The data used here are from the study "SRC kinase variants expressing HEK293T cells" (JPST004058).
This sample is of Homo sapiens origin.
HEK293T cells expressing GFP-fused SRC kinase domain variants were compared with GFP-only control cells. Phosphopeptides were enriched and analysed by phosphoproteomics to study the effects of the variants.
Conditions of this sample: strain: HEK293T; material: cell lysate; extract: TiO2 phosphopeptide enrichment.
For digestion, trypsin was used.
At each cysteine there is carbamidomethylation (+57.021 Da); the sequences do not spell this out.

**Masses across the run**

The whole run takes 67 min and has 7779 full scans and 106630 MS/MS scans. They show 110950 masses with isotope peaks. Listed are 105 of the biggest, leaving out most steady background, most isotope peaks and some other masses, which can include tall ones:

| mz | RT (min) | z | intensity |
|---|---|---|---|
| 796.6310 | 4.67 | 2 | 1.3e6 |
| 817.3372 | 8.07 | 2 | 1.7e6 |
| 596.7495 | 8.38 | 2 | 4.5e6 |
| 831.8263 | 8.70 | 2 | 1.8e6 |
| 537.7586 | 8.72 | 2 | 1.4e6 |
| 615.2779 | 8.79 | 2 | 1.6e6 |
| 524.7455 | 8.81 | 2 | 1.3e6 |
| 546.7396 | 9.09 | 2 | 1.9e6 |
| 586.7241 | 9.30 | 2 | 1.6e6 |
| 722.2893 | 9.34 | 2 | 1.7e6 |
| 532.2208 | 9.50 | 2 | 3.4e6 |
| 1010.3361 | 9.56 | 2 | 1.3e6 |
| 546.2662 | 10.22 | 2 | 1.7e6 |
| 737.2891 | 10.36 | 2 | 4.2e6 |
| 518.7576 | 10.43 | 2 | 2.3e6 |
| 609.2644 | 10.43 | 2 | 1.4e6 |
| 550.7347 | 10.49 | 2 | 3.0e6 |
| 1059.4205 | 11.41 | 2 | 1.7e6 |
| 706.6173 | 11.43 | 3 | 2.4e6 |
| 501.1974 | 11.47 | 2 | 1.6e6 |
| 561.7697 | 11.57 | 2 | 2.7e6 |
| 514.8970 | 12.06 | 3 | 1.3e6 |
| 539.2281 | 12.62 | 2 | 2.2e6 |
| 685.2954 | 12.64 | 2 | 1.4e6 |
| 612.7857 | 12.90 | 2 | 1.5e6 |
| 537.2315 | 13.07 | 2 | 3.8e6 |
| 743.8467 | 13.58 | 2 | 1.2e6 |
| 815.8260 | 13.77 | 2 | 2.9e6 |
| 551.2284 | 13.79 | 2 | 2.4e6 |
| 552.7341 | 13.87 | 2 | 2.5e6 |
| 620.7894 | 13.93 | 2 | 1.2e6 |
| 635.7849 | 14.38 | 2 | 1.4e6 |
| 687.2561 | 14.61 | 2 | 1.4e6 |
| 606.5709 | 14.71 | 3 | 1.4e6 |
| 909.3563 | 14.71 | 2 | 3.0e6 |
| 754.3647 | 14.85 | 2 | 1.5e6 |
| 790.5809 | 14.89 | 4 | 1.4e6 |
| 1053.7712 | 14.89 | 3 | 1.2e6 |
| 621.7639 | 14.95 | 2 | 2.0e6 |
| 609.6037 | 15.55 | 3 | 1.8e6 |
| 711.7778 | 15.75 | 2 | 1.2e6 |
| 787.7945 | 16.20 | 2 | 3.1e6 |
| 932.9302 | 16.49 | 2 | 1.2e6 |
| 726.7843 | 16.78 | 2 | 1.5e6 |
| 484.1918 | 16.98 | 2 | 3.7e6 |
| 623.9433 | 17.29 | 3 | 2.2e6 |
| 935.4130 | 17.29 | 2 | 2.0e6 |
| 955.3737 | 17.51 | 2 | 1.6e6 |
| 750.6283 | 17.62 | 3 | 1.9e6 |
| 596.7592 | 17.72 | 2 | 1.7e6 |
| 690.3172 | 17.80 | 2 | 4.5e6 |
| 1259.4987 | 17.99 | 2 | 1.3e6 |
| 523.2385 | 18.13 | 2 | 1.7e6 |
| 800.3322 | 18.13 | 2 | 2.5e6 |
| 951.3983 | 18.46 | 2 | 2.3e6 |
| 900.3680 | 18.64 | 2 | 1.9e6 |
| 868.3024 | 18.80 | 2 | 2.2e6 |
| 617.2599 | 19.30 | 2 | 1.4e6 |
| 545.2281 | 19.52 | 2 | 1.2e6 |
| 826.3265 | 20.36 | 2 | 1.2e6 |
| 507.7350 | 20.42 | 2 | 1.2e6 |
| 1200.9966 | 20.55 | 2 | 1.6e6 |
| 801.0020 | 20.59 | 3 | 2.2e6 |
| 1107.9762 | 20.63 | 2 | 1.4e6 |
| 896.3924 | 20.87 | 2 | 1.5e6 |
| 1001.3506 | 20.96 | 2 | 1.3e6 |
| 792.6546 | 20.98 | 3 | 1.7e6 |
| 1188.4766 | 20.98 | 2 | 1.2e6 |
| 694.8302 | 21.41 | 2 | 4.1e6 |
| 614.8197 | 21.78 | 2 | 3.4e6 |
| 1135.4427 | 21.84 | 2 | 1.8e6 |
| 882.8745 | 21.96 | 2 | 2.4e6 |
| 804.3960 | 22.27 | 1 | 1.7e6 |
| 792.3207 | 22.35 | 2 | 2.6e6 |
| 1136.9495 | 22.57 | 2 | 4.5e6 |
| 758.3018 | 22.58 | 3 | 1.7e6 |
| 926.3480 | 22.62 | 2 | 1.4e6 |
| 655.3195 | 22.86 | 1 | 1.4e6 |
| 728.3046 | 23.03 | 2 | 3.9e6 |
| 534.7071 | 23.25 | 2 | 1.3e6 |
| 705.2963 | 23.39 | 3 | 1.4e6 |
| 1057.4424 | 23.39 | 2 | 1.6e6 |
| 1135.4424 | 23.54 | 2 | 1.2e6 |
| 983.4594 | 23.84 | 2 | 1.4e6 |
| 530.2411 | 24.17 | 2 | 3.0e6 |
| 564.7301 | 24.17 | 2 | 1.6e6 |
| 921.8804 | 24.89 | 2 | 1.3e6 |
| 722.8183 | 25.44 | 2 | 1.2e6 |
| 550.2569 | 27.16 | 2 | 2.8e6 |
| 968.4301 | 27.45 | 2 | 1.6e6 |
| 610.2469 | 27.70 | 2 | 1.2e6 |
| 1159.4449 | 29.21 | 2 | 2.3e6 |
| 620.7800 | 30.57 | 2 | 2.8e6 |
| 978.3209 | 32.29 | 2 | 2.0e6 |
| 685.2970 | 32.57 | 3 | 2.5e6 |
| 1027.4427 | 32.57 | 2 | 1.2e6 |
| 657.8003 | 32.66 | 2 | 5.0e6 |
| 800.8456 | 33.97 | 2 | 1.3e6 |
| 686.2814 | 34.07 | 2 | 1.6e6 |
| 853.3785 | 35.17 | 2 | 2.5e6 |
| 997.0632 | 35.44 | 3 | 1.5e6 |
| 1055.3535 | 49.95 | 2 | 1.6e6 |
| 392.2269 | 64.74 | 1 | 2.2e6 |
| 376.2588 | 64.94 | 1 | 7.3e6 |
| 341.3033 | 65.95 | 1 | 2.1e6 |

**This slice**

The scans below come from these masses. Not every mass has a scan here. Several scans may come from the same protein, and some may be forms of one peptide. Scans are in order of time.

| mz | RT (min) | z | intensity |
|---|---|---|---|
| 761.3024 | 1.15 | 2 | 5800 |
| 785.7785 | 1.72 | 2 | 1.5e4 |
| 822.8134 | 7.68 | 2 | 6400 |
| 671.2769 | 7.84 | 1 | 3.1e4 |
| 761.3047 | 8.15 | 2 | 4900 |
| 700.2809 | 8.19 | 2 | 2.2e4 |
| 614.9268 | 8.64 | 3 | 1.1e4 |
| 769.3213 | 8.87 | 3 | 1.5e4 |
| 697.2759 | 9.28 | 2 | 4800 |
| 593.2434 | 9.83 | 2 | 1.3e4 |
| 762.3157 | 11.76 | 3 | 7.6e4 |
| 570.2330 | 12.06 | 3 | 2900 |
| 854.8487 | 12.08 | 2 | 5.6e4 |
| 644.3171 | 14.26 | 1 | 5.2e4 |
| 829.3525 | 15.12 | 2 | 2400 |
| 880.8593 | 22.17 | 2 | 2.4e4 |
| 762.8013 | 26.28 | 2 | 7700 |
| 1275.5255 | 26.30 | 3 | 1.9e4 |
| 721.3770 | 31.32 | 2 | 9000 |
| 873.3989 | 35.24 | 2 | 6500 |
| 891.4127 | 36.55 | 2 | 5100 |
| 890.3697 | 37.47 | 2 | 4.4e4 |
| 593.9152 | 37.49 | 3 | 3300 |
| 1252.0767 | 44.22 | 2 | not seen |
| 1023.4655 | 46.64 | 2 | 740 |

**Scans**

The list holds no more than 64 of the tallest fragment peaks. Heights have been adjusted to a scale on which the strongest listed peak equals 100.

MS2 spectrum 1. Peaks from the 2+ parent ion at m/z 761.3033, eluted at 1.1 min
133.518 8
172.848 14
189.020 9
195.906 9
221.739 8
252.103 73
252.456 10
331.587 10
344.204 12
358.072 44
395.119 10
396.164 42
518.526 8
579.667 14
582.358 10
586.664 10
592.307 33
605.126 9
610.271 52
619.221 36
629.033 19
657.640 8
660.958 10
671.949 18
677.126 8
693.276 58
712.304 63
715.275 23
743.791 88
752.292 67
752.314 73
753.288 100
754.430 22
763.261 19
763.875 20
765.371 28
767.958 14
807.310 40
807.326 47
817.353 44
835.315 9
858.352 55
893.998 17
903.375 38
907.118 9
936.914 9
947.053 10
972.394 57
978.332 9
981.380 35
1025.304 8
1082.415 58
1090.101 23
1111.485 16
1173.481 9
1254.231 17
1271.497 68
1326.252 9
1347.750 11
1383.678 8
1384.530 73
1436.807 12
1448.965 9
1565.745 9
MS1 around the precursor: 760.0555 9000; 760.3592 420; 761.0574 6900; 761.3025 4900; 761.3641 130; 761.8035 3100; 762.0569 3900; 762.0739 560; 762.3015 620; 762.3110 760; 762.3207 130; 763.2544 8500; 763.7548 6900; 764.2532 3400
Assignments: 619.22 y5, 712.30 precursor-H3PO4^2, 752.29 precursor-H2O^2, 807.31 y7, 903.38 b9, 972.39 b10-H2O, 981.38 y9, 1082.42 y10, 1384.53 y13
Suggested sequence: HNSTTSSTSSGGY[+79.9663]R (confidence 90%)
Source protein: Abl interactor 1 (ABI1, Q8IZP0)

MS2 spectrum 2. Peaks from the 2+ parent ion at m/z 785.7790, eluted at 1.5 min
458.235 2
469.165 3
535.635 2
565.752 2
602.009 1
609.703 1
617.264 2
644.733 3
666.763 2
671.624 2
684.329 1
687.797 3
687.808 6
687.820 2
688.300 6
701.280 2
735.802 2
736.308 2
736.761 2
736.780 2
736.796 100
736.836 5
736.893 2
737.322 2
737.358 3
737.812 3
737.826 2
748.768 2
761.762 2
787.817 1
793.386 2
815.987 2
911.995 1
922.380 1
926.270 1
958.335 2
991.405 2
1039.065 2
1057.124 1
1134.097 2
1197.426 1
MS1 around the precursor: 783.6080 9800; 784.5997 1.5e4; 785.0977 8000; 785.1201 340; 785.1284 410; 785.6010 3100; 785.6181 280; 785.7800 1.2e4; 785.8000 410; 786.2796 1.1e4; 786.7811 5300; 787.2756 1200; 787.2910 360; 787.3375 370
Assignments: 736.80 precursor-H3PO4^2
Suggested sequence: SS[+79.9663]LSNNECGS[+79.9663]LDK (confidence 15%) / S[+79.9663]SLSNNECGS[+79.9663]LDK (confidence 10%) / SSLS[+79.9663]NNECGS[+79.9663]LDK (confidence 10%) / S[+79.9663]SLS[+79.9663]NNECGSLDK (confidence 10%)
The peaks do not settle the modification site.
Source protein: Telomere-associated protein RIF1 (RIF1, Q5UIP0), if the peptide is right

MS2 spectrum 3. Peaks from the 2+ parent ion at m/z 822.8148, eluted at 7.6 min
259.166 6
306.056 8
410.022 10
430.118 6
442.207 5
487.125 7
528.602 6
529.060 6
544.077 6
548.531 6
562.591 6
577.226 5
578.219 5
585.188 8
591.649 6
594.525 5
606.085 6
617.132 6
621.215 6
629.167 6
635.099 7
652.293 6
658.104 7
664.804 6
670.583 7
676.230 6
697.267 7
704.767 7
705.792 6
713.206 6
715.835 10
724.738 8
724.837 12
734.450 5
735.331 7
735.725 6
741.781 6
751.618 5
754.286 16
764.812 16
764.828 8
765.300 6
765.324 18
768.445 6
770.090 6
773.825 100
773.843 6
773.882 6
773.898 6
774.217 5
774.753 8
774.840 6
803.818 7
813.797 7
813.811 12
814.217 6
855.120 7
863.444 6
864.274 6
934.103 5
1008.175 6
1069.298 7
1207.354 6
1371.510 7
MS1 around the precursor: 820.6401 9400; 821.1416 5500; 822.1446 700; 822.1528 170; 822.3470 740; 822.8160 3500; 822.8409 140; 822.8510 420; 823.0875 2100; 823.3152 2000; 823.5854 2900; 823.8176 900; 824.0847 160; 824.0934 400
Assignments: none made
Suggested sequence: unknown

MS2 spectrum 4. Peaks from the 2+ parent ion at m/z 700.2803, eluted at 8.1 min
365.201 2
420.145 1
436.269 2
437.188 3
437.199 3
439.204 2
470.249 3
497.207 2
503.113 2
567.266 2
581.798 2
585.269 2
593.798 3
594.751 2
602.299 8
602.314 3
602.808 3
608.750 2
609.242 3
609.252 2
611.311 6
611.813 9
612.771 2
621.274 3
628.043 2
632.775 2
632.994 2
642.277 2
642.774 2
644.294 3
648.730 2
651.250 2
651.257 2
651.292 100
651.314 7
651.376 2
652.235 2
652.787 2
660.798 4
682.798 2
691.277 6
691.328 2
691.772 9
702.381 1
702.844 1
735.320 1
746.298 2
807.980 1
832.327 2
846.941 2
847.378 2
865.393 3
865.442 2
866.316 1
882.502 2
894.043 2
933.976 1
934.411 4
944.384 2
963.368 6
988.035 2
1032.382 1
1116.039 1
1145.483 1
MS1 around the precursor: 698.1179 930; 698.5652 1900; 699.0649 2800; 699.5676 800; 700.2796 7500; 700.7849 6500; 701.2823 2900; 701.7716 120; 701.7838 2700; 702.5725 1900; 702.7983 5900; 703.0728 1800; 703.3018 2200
Assignments: 365.20 y3-H2O, 436.27 b4-H3PO4, 437.19 b3, 567.27 y5-H3PO4, 594.75 y10-H3PO4^2, 621.27 b5, 651.29 precursor-H3PO4^2, 691.28 precursor-H2O^2, 691.77 precursor-NH3^2, 735.32 b6, 832.33 b7-H2O, 865.39 y8-H3PO4, 866.32 y7, 963.37 y8, 1032.38 y9-H3PO4
Suggested sequence: LRS[+79.9663]PSNDS[+79.9663]AHR (confidence 60%) / LRS[+79.9663]PS[+79.9663]NDSAHR (confidence 40%)
The peaks do not settle the modification site.
Source protein: Zinc finger CCCH domain-containing protein 13 (ZC3H13, Q5T200)

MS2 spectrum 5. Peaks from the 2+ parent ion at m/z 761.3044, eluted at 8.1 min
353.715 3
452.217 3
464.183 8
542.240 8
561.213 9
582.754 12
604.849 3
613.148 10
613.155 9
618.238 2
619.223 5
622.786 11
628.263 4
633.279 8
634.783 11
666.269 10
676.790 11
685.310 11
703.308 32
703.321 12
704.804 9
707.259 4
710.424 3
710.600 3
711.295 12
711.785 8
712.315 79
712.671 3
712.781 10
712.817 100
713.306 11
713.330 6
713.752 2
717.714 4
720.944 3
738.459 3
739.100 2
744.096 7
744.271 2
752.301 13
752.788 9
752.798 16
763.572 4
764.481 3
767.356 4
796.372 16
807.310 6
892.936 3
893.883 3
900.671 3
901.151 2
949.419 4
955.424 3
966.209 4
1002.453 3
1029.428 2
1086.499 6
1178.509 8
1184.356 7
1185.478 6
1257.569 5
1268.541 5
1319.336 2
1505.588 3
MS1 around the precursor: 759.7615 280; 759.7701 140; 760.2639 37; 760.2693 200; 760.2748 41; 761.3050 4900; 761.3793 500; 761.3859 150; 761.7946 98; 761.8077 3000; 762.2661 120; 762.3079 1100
Assignments: 452.22 y4, 619.22 y5, 628.26 b6, 712.32 precursor-H3PO4^2, 712.82 precursor-H3PO4^2 M+1, 752.30 precursor-H2O^2, 752.79 precursor-NH3^2, 752.80 precursor-H2O^2 M+1, 796.37 y8-H3PO4, 807.31 y7, 1029.43 b11-H3PO4
Suggested sequence: HNSTTSSTSS[+79.9663]GGYR (confidence 70%) / HNSTTSSTS[+79.9663]SGGYR (confidence 10%)
The peaks do not settle the modification site.
Source protein: Abl interactor 1 (ABI1, Q8IZP0), if the peptide is right

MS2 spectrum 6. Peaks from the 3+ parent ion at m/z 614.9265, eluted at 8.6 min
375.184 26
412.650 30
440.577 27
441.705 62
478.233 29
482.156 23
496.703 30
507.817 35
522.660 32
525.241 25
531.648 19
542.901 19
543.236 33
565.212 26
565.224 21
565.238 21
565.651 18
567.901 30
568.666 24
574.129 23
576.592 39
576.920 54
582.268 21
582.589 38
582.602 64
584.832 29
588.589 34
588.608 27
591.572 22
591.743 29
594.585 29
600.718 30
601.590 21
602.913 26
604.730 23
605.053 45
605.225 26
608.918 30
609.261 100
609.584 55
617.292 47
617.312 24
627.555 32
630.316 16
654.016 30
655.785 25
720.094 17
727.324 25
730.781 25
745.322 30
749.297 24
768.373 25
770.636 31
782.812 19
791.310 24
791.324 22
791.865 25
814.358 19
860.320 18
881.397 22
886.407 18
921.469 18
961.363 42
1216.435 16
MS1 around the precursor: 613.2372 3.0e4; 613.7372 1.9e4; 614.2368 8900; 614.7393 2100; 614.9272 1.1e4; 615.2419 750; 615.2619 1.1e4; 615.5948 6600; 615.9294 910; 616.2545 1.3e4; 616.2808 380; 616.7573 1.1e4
Assignments: 375.18 b6-H2O^2, 441.71 b7^2, 542.90 y12^3, 543.24 y12^3 M+1, 582.27 precursor-H3PO4^3, 604.73 b9-H2O^2, 605.23 b9-NH3^2, 608.92 precursor-H2O^3, 609.26 precursor-NH3^3, 617.29 y5, 745.32 y11^2, 782.81 b12-NH3^2, 791.31 b12^2, 860.32 y6, 961.36 y7
Suggested sequence: DTHRKEDTY[+79.9663]PEESR (confidence 90%)
Source protein: Zinc finger CCCH domain-containing protein 13 (ZC3H13, Q5T200)

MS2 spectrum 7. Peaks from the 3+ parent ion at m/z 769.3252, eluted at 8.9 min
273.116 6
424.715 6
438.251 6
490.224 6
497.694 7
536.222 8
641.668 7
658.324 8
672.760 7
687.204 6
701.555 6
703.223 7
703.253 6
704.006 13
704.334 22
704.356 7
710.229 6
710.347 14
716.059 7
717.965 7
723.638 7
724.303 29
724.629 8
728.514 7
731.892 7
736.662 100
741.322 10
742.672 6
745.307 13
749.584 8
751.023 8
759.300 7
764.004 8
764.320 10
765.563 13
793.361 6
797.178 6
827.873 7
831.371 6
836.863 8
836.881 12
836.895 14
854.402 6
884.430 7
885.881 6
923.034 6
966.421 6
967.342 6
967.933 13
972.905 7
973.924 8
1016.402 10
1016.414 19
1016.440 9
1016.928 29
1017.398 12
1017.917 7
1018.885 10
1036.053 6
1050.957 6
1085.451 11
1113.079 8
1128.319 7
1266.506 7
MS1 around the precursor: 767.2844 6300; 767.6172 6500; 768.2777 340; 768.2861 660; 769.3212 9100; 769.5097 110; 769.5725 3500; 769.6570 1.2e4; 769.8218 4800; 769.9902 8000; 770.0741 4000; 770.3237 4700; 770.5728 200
Assignments: 438.25 y4-H3PO4, 536.22 b5, 703.22 y5, 723.64 y19^3, 736.66 precursor-H3PO4^3, 793.36 b15-H2O^2, 836.88 b16-H3PO4^2, 972.91 y17^2, 1016.41 y18^2
Suggested sequence: HHSSSSQSGSSIQRHS[+79.9663]PS[+79.9663]PR (confidence 55%) / HHSSSS[+79.9663]QSGSSIQRHSPS[+79.9663]PR (confidence 5%)
The peaks do not settle the modification site.
Source protein: Zinc finger CCCH domain-containing protein 13 (ZC3H13, Q5T200), if the peptide is right

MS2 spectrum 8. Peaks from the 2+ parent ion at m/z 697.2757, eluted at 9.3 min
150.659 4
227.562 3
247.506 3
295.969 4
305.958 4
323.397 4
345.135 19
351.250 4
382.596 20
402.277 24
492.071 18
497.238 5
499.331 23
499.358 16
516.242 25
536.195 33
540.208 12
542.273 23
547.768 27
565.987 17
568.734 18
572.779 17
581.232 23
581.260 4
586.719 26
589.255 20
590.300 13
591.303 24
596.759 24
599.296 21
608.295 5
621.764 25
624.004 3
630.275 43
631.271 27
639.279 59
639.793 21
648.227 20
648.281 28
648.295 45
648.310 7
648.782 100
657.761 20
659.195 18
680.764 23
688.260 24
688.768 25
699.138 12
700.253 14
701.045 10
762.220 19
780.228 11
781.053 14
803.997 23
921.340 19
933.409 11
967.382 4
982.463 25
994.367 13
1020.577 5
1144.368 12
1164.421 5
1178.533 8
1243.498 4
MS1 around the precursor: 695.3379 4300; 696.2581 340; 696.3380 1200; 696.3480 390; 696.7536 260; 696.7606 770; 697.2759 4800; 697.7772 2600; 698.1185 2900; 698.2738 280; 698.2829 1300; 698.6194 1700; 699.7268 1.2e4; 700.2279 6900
Assignments: 402.28 y3, 499.33 y4, 648.28 precursor-H3PO4^2, 648.31 y5-H2O, 688.26 precursor-H2O^2, 688.77 precursor-NH3^2
Suggested sequence: NT[+79.9663]EESSS[+79.9663]PVRK (confidence 15%) / NTEES[+79.9663]SS[+79.9663]PVRK (confidence 10%) / NT[+79.9663]EES[+79.9663]SSPVRK (confidence 10%) / NTEES[+79.9663]S[+79.9663]SPVRK (confidence 10%)
The peaks do not settle the modification site.
Source protein: Zinc finger CCCH domain-containing protein 13 (ZC3H13, Q5T200), if the peptide is right

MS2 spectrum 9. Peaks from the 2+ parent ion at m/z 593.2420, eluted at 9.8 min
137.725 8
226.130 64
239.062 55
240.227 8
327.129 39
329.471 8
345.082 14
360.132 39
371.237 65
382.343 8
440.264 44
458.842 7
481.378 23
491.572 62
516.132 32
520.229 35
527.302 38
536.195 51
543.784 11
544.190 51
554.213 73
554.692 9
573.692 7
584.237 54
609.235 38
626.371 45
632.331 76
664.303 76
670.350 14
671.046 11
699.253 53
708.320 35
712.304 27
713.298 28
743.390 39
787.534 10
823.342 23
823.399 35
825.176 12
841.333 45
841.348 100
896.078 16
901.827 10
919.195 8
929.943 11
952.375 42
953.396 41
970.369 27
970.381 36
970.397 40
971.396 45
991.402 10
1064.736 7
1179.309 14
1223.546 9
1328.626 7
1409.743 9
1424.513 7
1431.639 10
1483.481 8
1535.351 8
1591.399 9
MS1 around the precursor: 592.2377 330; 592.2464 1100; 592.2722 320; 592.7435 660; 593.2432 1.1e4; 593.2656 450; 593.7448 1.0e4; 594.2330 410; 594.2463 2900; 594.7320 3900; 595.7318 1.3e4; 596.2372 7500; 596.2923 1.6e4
Assignments: 327.13 b3-H2O, 371.24 y3, 440.26 y4-H3PO4, 520.23 y4-H2O, 527.30 y5-H3PO4, 544.19 b5-NH3, 584.24 precursor-H2O^2, 712.30 y6, 823.34 y7-H2O, 841.35 y7, 952.38 y8-H2O, 970.38 y8
Suggested sequence: NTEESSS[+79.9663]PVR (confidence 95%)
Source protein: Zinc finger CCCH domain-containing protein 13 (ZC3H13, Q5T200)

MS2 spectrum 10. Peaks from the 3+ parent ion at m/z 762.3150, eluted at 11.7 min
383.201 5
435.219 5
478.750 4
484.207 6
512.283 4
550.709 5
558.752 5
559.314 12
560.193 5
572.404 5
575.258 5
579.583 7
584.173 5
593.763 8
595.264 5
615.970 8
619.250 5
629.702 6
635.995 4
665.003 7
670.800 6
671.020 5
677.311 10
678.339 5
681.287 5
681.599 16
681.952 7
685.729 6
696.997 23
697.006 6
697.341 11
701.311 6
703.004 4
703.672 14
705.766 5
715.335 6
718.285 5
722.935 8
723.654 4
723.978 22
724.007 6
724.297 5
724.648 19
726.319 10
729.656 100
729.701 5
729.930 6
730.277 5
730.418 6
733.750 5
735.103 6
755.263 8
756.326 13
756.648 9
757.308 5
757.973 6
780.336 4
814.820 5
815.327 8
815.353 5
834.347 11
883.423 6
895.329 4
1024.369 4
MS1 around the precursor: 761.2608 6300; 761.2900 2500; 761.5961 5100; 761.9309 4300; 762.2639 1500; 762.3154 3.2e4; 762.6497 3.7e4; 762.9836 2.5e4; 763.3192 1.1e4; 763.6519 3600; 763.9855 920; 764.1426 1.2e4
Assignments: 383.20 y7-H3PO4^2, 550.71 b9^2, 559.31 y5, 677.31 y12^2, 726.32 y6, 729.66 precursor-H3PO4^3, 756.65 precursor-NH3^3, 814.82 b14-H3PO4^2, 815.33 b14-H3PO4^2 M+1, 834.35 b7-H3PO4
Suggested sequence: DKPRS[+79.9663]TS[+79.9663]PAGQHHS[+79.9663]PISSR (confidence 60%) / DKPRST[+79.9663]S[+79.9663]PAGQHHS[+79.9663]PISSR (confidence 15%) / DKPRS[+79.9663]T[+79.9663]SPAGQHHS[+79.9663]PISSR (confidence 5%)
The peaks do not settle the modification site.
Source protein: Zinc finger CCCH domain-containing protein 13 (ZC3H13, Q5T200), if the peptide is right

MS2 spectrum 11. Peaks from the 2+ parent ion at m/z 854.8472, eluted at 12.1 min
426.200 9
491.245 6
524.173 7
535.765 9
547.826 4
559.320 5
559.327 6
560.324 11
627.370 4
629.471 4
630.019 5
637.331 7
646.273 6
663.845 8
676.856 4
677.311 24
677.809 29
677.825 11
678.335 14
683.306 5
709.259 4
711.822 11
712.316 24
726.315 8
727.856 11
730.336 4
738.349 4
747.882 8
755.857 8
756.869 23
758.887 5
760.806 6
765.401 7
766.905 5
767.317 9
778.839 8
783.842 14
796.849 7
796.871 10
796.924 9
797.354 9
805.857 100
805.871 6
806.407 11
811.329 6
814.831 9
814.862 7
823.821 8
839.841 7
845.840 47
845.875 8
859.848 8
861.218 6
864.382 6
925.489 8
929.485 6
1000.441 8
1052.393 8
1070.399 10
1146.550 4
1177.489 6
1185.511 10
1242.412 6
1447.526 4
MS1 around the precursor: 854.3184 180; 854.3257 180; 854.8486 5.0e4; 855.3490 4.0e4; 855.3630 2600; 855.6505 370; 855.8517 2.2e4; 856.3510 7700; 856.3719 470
Assignments: 426.20 b5-H3PO4, 524.17 b5, 559.32 y5, 677.31 y12^2, 677.81 y12^2 M+1, 709.26 b7, 711.82 y13-H3PO4^2, 726.32 y6, 760.81 y13^2, 765.40 y7-H3PO4, 805.86 precursor-H3PO4^2, 811.33 y14^2, 845.84 precursor-H2O^2, 1000.44 y8, 1052.39 b10-H3PO4, 1185.51 y10, 1447.53 b13
Suggested sequence: STS[+79.9663]PAGQHHS[+79.9663]PISSR (confidence 90%)
Source protein: Zinc finger CCCH domain-containing protein 13 (ZC3H13, Q5T200)

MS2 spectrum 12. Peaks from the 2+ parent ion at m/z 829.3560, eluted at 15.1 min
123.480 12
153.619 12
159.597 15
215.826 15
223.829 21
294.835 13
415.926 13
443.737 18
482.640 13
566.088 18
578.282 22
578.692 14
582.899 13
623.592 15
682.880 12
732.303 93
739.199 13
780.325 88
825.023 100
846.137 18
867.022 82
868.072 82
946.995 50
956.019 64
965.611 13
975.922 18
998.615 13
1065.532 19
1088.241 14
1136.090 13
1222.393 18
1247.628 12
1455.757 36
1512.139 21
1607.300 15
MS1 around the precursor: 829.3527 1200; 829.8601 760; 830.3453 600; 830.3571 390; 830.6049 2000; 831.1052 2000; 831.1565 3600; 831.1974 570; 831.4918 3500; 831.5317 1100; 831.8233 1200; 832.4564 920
Assignments: none made
Suggested sequence: no peptide assigned

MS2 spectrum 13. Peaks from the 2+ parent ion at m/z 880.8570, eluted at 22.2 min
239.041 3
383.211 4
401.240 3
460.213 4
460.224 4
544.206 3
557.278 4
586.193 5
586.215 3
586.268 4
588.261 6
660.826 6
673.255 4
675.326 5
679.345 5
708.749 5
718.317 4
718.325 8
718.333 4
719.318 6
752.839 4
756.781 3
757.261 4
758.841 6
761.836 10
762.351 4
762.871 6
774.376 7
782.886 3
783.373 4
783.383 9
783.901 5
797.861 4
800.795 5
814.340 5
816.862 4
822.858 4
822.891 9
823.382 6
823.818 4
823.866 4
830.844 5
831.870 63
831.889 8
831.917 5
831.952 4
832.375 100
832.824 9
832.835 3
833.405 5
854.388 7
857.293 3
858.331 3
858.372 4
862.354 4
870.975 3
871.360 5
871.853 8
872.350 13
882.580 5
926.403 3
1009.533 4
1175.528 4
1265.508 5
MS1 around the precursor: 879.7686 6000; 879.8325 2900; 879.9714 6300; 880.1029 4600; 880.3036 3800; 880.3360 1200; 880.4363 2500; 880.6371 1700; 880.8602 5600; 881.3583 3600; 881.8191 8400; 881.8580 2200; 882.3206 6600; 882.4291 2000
Assignments: 239.04 b2, 383.21 y3-NH3, 586.19 b5, 588.26 y10^2, 718.33 y12^2, 752.84 y13-H2O^2, 761.84 y13^2, 831.87 precursor-H3PO4^2, 854.39 y7, 871.85 precursor-H2O^2, 872.35 precursor-NH3^2, 1175.53 y10
Suggested sequence: S[+79.9663]ASPYPSHSLSS[+79.9663]PQR (confidence 35%) / S[+79.9663]ASPYPSHS[+79.9663]LSSPQR (confidence 15%) / SAS[+79.9663]PYPSHSLSS[+79.9663]PQR (confidence 10%) / S[+79.9663]ASPYPSHSLS[+79.9663]SPQR (confidence 10%)
The peaks do not settle the modification site.
Source protein: Zinc finger CCCH domain-containing protein 13 (ZC3H13, Q5T200), if the peptide is right

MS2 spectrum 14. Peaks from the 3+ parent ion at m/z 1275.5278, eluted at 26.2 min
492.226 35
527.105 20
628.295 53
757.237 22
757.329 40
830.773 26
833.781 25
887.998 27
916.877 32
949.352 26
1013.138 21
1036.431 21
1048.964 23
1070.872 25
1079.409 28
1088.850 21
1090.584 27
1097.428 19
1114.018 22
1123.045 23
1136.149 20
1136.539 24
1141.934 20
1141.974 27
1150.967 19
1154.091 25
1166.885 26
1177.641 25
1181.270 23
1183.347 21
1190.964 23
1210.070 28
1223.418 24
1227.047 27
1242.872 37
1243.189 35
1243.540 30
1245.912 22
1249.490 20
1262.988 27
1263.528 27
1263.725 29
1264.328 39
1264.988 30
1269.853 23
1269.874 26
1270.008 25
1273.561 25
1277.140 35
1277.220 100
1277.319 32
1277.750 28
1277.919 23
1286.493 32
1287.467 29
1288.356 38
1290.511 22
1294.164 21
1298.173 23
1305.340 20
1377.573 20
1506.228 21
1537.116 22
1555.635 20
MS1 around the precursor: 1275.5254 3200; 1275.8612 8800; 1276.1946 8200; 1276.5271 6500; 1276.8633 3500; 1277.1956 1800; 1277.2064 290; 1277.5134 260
Assignments: 628.30 b7, 757.33 b8, 949.35 y15^2, 1242.87 precursor-H3PO4^3, 1269.85 precursor-NH3^3, 1377.57 y23^2
Suggested sequence: EGEAAAVEGPCPSQESLSQEENPEPTEDERS[+79.9663]EEK (confidence 30%) / EGEAAAVEGPCPSQESLSQEENPEPT[+79.9663]EDERSEEK (confidence 15%) / EGEAAAVEGPCPSQES[+79.9663]LSQEENPEPTEDERSEEK (confidence 5%) / EGEAAAVEGPCPSQESLS[+79.9663]QEENPEPTEDERSEEK (confidence 5%)
The peaks do not settle the modification site.
Source protein: RNA N(6)-adenosine-methyltransferase METTL16 (METTL16, Q86W50), if the peptide is right

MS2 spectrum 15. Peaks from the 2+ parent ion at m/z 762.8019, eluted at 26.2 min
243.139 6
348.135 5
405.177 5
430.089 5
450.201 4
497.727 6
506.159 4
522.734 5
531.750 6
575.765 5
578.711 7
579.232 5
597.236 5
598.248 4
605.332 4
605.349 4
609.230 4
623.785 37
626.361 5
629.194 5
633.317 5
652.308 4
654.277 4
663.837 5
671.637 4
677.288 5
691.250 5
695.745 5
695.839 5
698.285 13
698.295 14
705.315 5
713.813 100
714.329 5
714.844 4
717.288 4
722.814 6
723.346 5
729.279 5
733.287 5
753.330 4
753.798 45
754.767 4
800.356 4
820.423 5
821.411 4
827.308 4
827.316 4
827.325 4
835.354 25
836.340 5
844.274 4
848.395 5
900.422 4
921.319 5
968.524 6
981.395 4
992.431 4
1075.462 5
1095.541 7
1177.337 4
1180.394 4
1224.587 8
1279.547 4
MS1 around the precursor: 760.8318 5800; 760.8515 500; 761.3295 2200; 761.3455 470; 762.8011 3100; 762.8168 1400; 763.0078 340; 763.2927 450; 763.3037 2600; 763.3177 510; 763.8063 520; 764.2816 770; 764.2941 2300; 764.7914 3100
Assignments: 522.73 y9-H2O^2, 531.75 y9^2, 579.23 y4-H2O, 597.24 y4, 609.23 b11-H2O^2, 623.79 y11^2, 698.29 y12-H2O^2, 698.30 y5, 713.81 precursor-H3PO4^2, 753.80 precursor-H2O^2, 827.31 b8, 835.35 y6
Suggested sequence: [-17.0265]-QS[+79.9663]PSAGVHTFCDR (confidence 90%)
Source protein: WD and tetratricopeptide repeats protein 1 (WDTC1, Q8N5D0)

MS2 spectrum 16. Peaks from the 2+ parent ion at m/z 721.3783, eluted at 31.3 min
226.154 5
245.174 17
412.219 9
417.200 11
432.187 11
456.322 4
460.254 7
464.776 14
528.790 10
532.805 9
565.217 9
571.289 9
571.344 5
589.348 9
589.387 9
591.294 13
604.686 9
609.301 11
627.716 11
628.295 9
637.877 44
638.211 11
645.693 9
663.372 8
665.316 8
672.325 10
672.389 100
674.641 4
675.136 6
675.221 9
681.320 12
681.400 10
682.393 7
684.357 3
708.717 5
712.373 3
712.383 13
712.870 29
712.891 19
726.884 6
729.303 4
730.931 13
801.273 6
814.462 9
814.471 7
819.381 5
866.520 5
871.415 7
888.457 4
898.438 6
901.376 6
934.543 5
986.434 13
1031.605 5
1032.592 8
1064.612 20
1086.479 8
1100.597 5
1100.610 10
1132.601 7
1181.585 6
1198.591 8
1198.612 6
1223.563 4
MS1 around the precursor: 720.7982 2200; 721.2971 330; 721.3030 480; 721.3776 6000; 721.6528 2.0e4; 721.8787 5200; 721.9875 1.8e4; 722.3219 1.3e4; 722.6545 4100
Assignments: 226.15 y2-H2O, 456.32 y4, 532.81 y9^2, 571.34 y5, 589.35 y10^2, 589.39 internal-PLHIK, 591.29 b10-NH3^2, 628.30 b5, 637.88 y11^2, 672.39 precursor-H3PO4^2, 712.37 precursor-H2O^2, 712.87 precursor-NH3^2, 814.47 y7, 871.42 b7, 888.46 b8-H3PO4, 986.43 b8, 1064.61 y9, 1100.61 b10-H3PO4, 1198.59 b10
Suggested sequence: S[+79.9663]PLHIKDDVLPK (confidence 99%)
Source protein: Telomere-associated protein RIF1 (RIF1, Q5UIP0)

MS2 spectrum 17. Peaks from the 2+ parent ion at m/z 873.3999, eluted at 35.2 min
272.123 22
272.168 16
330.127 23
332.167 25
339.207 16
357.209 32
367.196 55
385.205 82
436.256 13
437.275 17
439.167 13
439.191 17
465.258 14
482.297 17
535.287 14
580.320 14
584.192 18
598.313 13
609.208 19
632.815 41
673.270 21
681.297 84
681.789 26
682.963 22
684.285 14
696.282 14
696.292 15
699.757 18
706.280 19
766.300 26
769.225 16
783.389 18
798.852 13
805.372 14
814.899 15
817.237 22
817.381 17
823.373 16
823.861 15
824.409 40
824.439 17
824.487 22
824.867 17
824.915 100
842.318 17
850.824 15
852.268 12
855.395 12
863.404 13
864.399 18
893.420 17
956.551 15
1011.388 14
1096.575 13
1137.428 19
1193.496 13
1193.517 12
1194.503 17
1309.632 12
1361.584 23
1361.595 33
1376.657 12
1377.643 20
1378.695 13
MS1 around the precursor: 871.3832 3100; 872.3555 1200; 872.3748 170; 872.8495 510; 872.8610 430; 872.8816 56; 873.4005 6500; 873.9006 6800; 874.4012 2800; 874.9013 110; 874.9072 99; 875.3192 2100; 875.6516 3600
Assignments: 272.12 b3, 272.17 y2, 330.13 internal-EAE, 357.21 a4, 367.20 b4-H2O, 385.21 b4, 439.17 y3, 535.29 b6-H2O, 598.31 y5-H3PO4, 681.30 y12^2, 696.28 y5, 824.41 precursor-H3PO4^2, 824.87 y15^2, 864.40 precursor-H2O^2, 1193.50 y10, 1194.50 y10 M+1, 1361.58 y12
Suggested sequence: PSSIPAPAEAEAWS[+79.9663]PR (confidence 80%)
Source protein: Interleukin-1 receptor-associated kinase 1 (IRAK1, P51617), if the peptide is right

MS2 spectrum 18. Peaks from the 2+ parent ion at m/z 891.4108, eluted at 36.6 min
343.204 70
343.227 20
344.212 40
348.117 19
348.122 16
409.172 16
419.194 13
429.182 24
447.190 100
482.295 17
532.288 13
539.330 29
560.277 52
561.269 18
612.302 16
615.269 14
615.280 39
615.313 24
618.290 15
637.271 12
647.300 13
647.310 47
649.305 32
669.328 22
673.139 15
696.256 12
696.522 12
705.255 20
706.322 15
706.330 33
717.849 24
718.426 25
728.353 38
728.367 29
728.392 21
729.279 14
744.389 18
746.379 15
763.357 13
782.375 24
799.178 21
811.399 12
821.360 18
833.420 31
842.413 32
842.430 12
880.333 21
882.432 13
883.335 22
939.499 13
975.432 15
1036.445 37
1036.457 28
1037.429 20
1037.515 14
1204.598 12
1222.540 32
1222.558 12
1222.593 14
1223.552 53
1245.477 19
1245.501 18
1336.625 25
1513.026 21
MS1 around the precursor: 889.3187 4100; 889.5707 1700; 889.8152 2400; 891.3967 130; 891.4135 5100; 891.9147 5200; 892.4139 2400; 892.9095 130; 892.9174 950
Assignments: 343.20 y3, 348.12 b3, 419.19 a4, 429.18 b4-H2O, 447.19 b4, 539.33 y5, 560.28 b5, 647.31 b6, 706.33 y6, 717.85 y14^2, 728.37 b7-H2O, 746.38 b7, 763.36 y7, 782.38 y15^2, 842.43 precursor-H3PO4^2, 1036.45 y10, 1222.54 y12
Suggested sequence: SMEVLSVTDGGS[+79.9663]PVPAR (confidence 90%) / SMEVLSVT[+79.9663]DGGSPVPAR (confidence 5%)
The peaks do not settle the modification site.
Source protein: Serine/threonine-protein kinase BRSK2 (BRSK2, Q8IWQ3)

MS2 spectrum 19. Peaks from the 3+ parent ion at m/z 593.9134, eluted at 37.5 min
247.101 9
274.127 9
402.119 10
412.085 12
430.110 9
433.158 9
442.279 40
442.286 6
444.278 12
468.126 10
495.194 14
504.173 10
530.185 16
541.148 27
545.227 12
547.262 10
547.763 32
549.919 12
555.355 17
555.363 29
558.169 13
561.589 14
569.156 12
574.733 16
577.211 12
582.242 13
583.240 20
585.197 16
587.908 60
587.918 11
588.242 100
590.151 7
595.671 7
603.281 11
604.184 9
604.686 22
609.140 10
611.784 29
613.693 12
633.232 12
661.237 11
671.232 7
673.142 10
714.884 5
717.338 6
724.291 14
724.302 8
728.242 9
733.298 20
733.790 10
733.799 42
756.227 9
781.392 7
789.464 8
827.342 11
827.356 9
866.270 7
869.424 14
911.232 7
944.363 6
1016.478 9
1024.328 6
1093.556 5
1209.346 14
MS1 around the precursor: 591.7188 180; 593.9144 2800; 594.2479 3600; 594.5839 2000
Assignments: 442.28 y4, 468.13 internal-SHY[+79.9663], 530.19 a3, 541.15 b3-NH3, 547.26 y9^2, 555.36 y5, 558.17 b3, 569.16 b7-NH3^2, 587.91 precursor-H2O^3, 588.24 precursor-NH3^3, 603.28 y10-NH3^2, 604.18 b8-H2O^2, 604.69 b8-NH3^2, 611.78 y10^2, 724.29 y11-H2O^2, 733.30 y11^2, 756.23 b5-H2O, 869.42 y7
Suggested sequence: QWY[+79.9663]ESHY[+79.9663]ALPLGR (confidence 98%)
Source protein: Small ribosomal subunit protein eS8 (RPS8, P62241)

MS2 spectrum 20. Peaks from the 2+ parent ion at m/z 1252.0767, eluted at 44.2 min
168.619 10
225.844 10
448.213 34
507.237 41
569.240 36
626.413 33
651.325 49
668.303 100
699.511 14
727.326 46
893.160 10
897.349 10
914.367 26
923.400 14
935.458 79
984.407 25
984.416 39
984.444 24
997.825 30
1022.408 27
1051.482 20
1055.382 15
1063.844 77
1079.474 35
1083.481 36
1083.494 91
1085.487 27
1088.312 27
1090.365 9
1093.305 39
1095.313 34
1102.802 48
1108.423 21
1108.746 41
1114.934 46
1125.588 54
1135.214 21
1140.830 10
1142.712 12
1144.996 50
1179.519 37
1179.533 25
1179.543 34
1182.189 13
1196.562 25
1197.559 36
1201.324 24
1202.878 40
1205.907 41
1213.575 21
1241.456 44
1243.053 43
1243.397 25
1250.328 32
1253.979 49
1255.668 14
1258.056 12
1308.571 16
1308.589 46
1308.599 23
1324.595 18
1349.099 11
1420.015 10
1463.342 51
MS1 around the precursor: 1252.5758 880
Assignments: 448.21 y4, 668.30 y6, 935.46 y9, 984.41 b9, 1083.48 b10, 1179.53 y11, 1196.56 b11, 1197.56 b11 M+1, 1243.05 precursor-H2O^2, 1324.60 b13
Suggested sequence: AVY[+79.9663]VVDDAAVLGAEDPAVYGDSAR (confidence 90%)
Source protein: Protein KTI12 homolog (KTI12, Q96EK9)

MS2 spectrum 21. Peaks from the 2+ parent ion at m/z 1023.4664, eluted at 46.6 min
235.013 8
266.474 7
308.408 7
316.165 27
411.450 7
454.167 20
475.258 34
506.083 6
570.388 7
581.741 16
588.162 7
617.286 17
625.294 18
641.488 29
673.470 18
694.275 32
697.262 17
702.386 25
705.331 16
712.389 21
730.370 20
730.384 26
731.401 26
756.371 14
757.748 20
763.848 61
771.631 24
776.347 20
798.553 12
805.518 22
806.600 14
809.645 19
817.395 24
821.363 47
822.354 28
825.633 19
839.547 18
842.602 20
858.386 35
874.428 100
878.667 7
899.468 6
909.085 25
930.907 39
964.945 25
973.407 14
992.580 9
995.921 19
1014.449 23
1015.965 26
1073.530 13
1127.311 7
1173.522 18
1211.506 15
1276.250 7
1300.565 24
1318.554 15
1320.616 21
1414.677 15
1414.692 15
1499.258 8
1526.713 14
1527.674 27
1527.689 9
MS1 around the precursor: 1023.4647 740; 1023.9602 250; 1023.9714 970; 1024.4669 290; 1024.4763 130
Assignments: 316.17 b3-H2O, 617.29 b6, 702.39 a7, 730.38 b7, 763.85 y13^2, 817.40 y7, 821.36 y14^2, 874.43 y8, 973.41 b8, 1014.45 precursor-H2O^2, 1073.53 y10, 1211.51 b11-H2O, 1526.71 y13
Suggested sequence: VSFADPIY[+79.9663]QAGLADDIDR (confidence 90%)
Source protein: Telomere-associated protein RIF1 (RIF1, Q5UIP0)

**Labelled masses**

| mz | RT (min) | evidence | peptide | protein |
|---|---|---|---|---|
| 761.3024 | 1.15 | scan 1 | HNSTTSSTSSGGY[+79.9663]R | ABI1 |
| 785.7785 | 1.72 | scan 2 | SS[+79.9663]LSNNECGS[+79.9663]LDK (only a guess) | RIF1, if the peptide is right |
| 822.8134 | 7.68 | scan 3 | not assigned | - |
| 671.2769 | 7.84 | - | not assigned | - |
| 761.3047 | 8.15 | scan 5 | HNSTTSSTSS[+79.9663]GGYR (uncertain) | ABI1, if the peptide is right |
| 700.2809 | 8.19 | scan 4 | LRS[+79.9663]PSNDS[+79.9663]AHR (site uncertain) | ZC3H13 |
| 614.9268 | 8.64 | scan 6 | DTHRKEDTY[+79.9663]PEESR | ZC3H13 |
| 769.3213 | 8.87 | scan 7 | HHSSSSQSGSSIQRHS[+79.9663]PS[+79.9663]PR (uncertain) | ZC3H13, if the peptide is right |
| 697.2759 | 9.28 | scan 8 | NT[+79.9663]EESSS[+79.9663]PVRK (only a guess) | ZC3H13, if the peptide is right |
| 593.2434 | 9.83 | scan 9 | NTEESSS[+79.9663]PVR | ZC3H13 |
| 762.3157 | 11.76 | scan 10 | DKPRS[+79.9663]TS[+79.9663]PAGQHHS[+79.9663]PISSR (uncertain) | ZC3H13, if the peptide is right |
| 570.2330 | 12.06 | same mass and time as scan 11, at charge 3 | STS[+79.9663]PAGQHHS[+79.9663]PISSR | ZC3H13 |
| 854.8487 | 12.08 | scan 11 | STS[+79.9663]PAGQHHS[+79.9663]PISSR | ZC3H13 |
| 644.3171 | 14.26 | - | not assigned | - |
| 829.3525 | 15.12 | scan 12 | not assigned | - |
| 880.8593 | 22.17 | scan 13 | S[+79.9663]ASPYPSHSLSS[+79.9663]PQR (only a guess) | ZC3H13, if the peptide is right |
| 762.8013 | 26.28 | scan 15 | [-17.0265]-QS[+79.9663]PSAGVHTFCDR | WDTC1 |
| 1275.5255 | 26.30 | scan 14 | EGEAAAVEGPCPSQESLSQEENPEPTEDERS[+79.9663]EEK (only a guess) | METTL16, if the peptide is right |
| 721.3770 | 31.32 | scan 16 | S[+79.9663]PLHIKDDVLPK | RIF1 |
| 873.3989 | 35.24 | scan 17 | PSSIPAPAEAEAWS[+79.9663]PR (uncertain) | IRAK1, if the peptide is right |
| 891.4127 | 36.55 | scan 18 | SMEVLSVTDGGS[+79.9663]PVPAR (site uncertain) | BRSK2 |
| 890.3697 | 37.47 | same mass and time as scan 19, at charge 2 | QWY[+79.9663]ESHY[+79.9663]ALPLGR | RPS8 |
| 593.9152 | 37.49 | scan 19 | QWY[+79.9663]ESHY[+79.9663]ALPLGR | RPS8 |
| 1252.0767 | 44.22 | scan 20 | AVY[+79.9663]VVDDAAVLGAEDPAVYGDSAR | KTI12 |
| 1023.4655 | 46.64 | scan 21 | VSFADPIY[+79.9663]QAGLADDIDR | RIF1 |

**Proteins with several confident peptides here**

- Scans 4, 6, 9 and 11: 4 peptides of Zinc finger CCCH domain-containing protein 13 (ZC3H13, Q5T200). These scans cover residues 104-113, 316-330, 514-527 and 1206-1216 of its 1668 residues. Scans 7, 8, 10 and 13 may belong here too.
- Scans 16 and 21: 2 peptides of Telomere-associated protein RIF1 (RIF1, Q5UIP0). These scans cover residues 1454-1465 and 2204-2221 of its 2472 residues. Scan 2 may belong here too.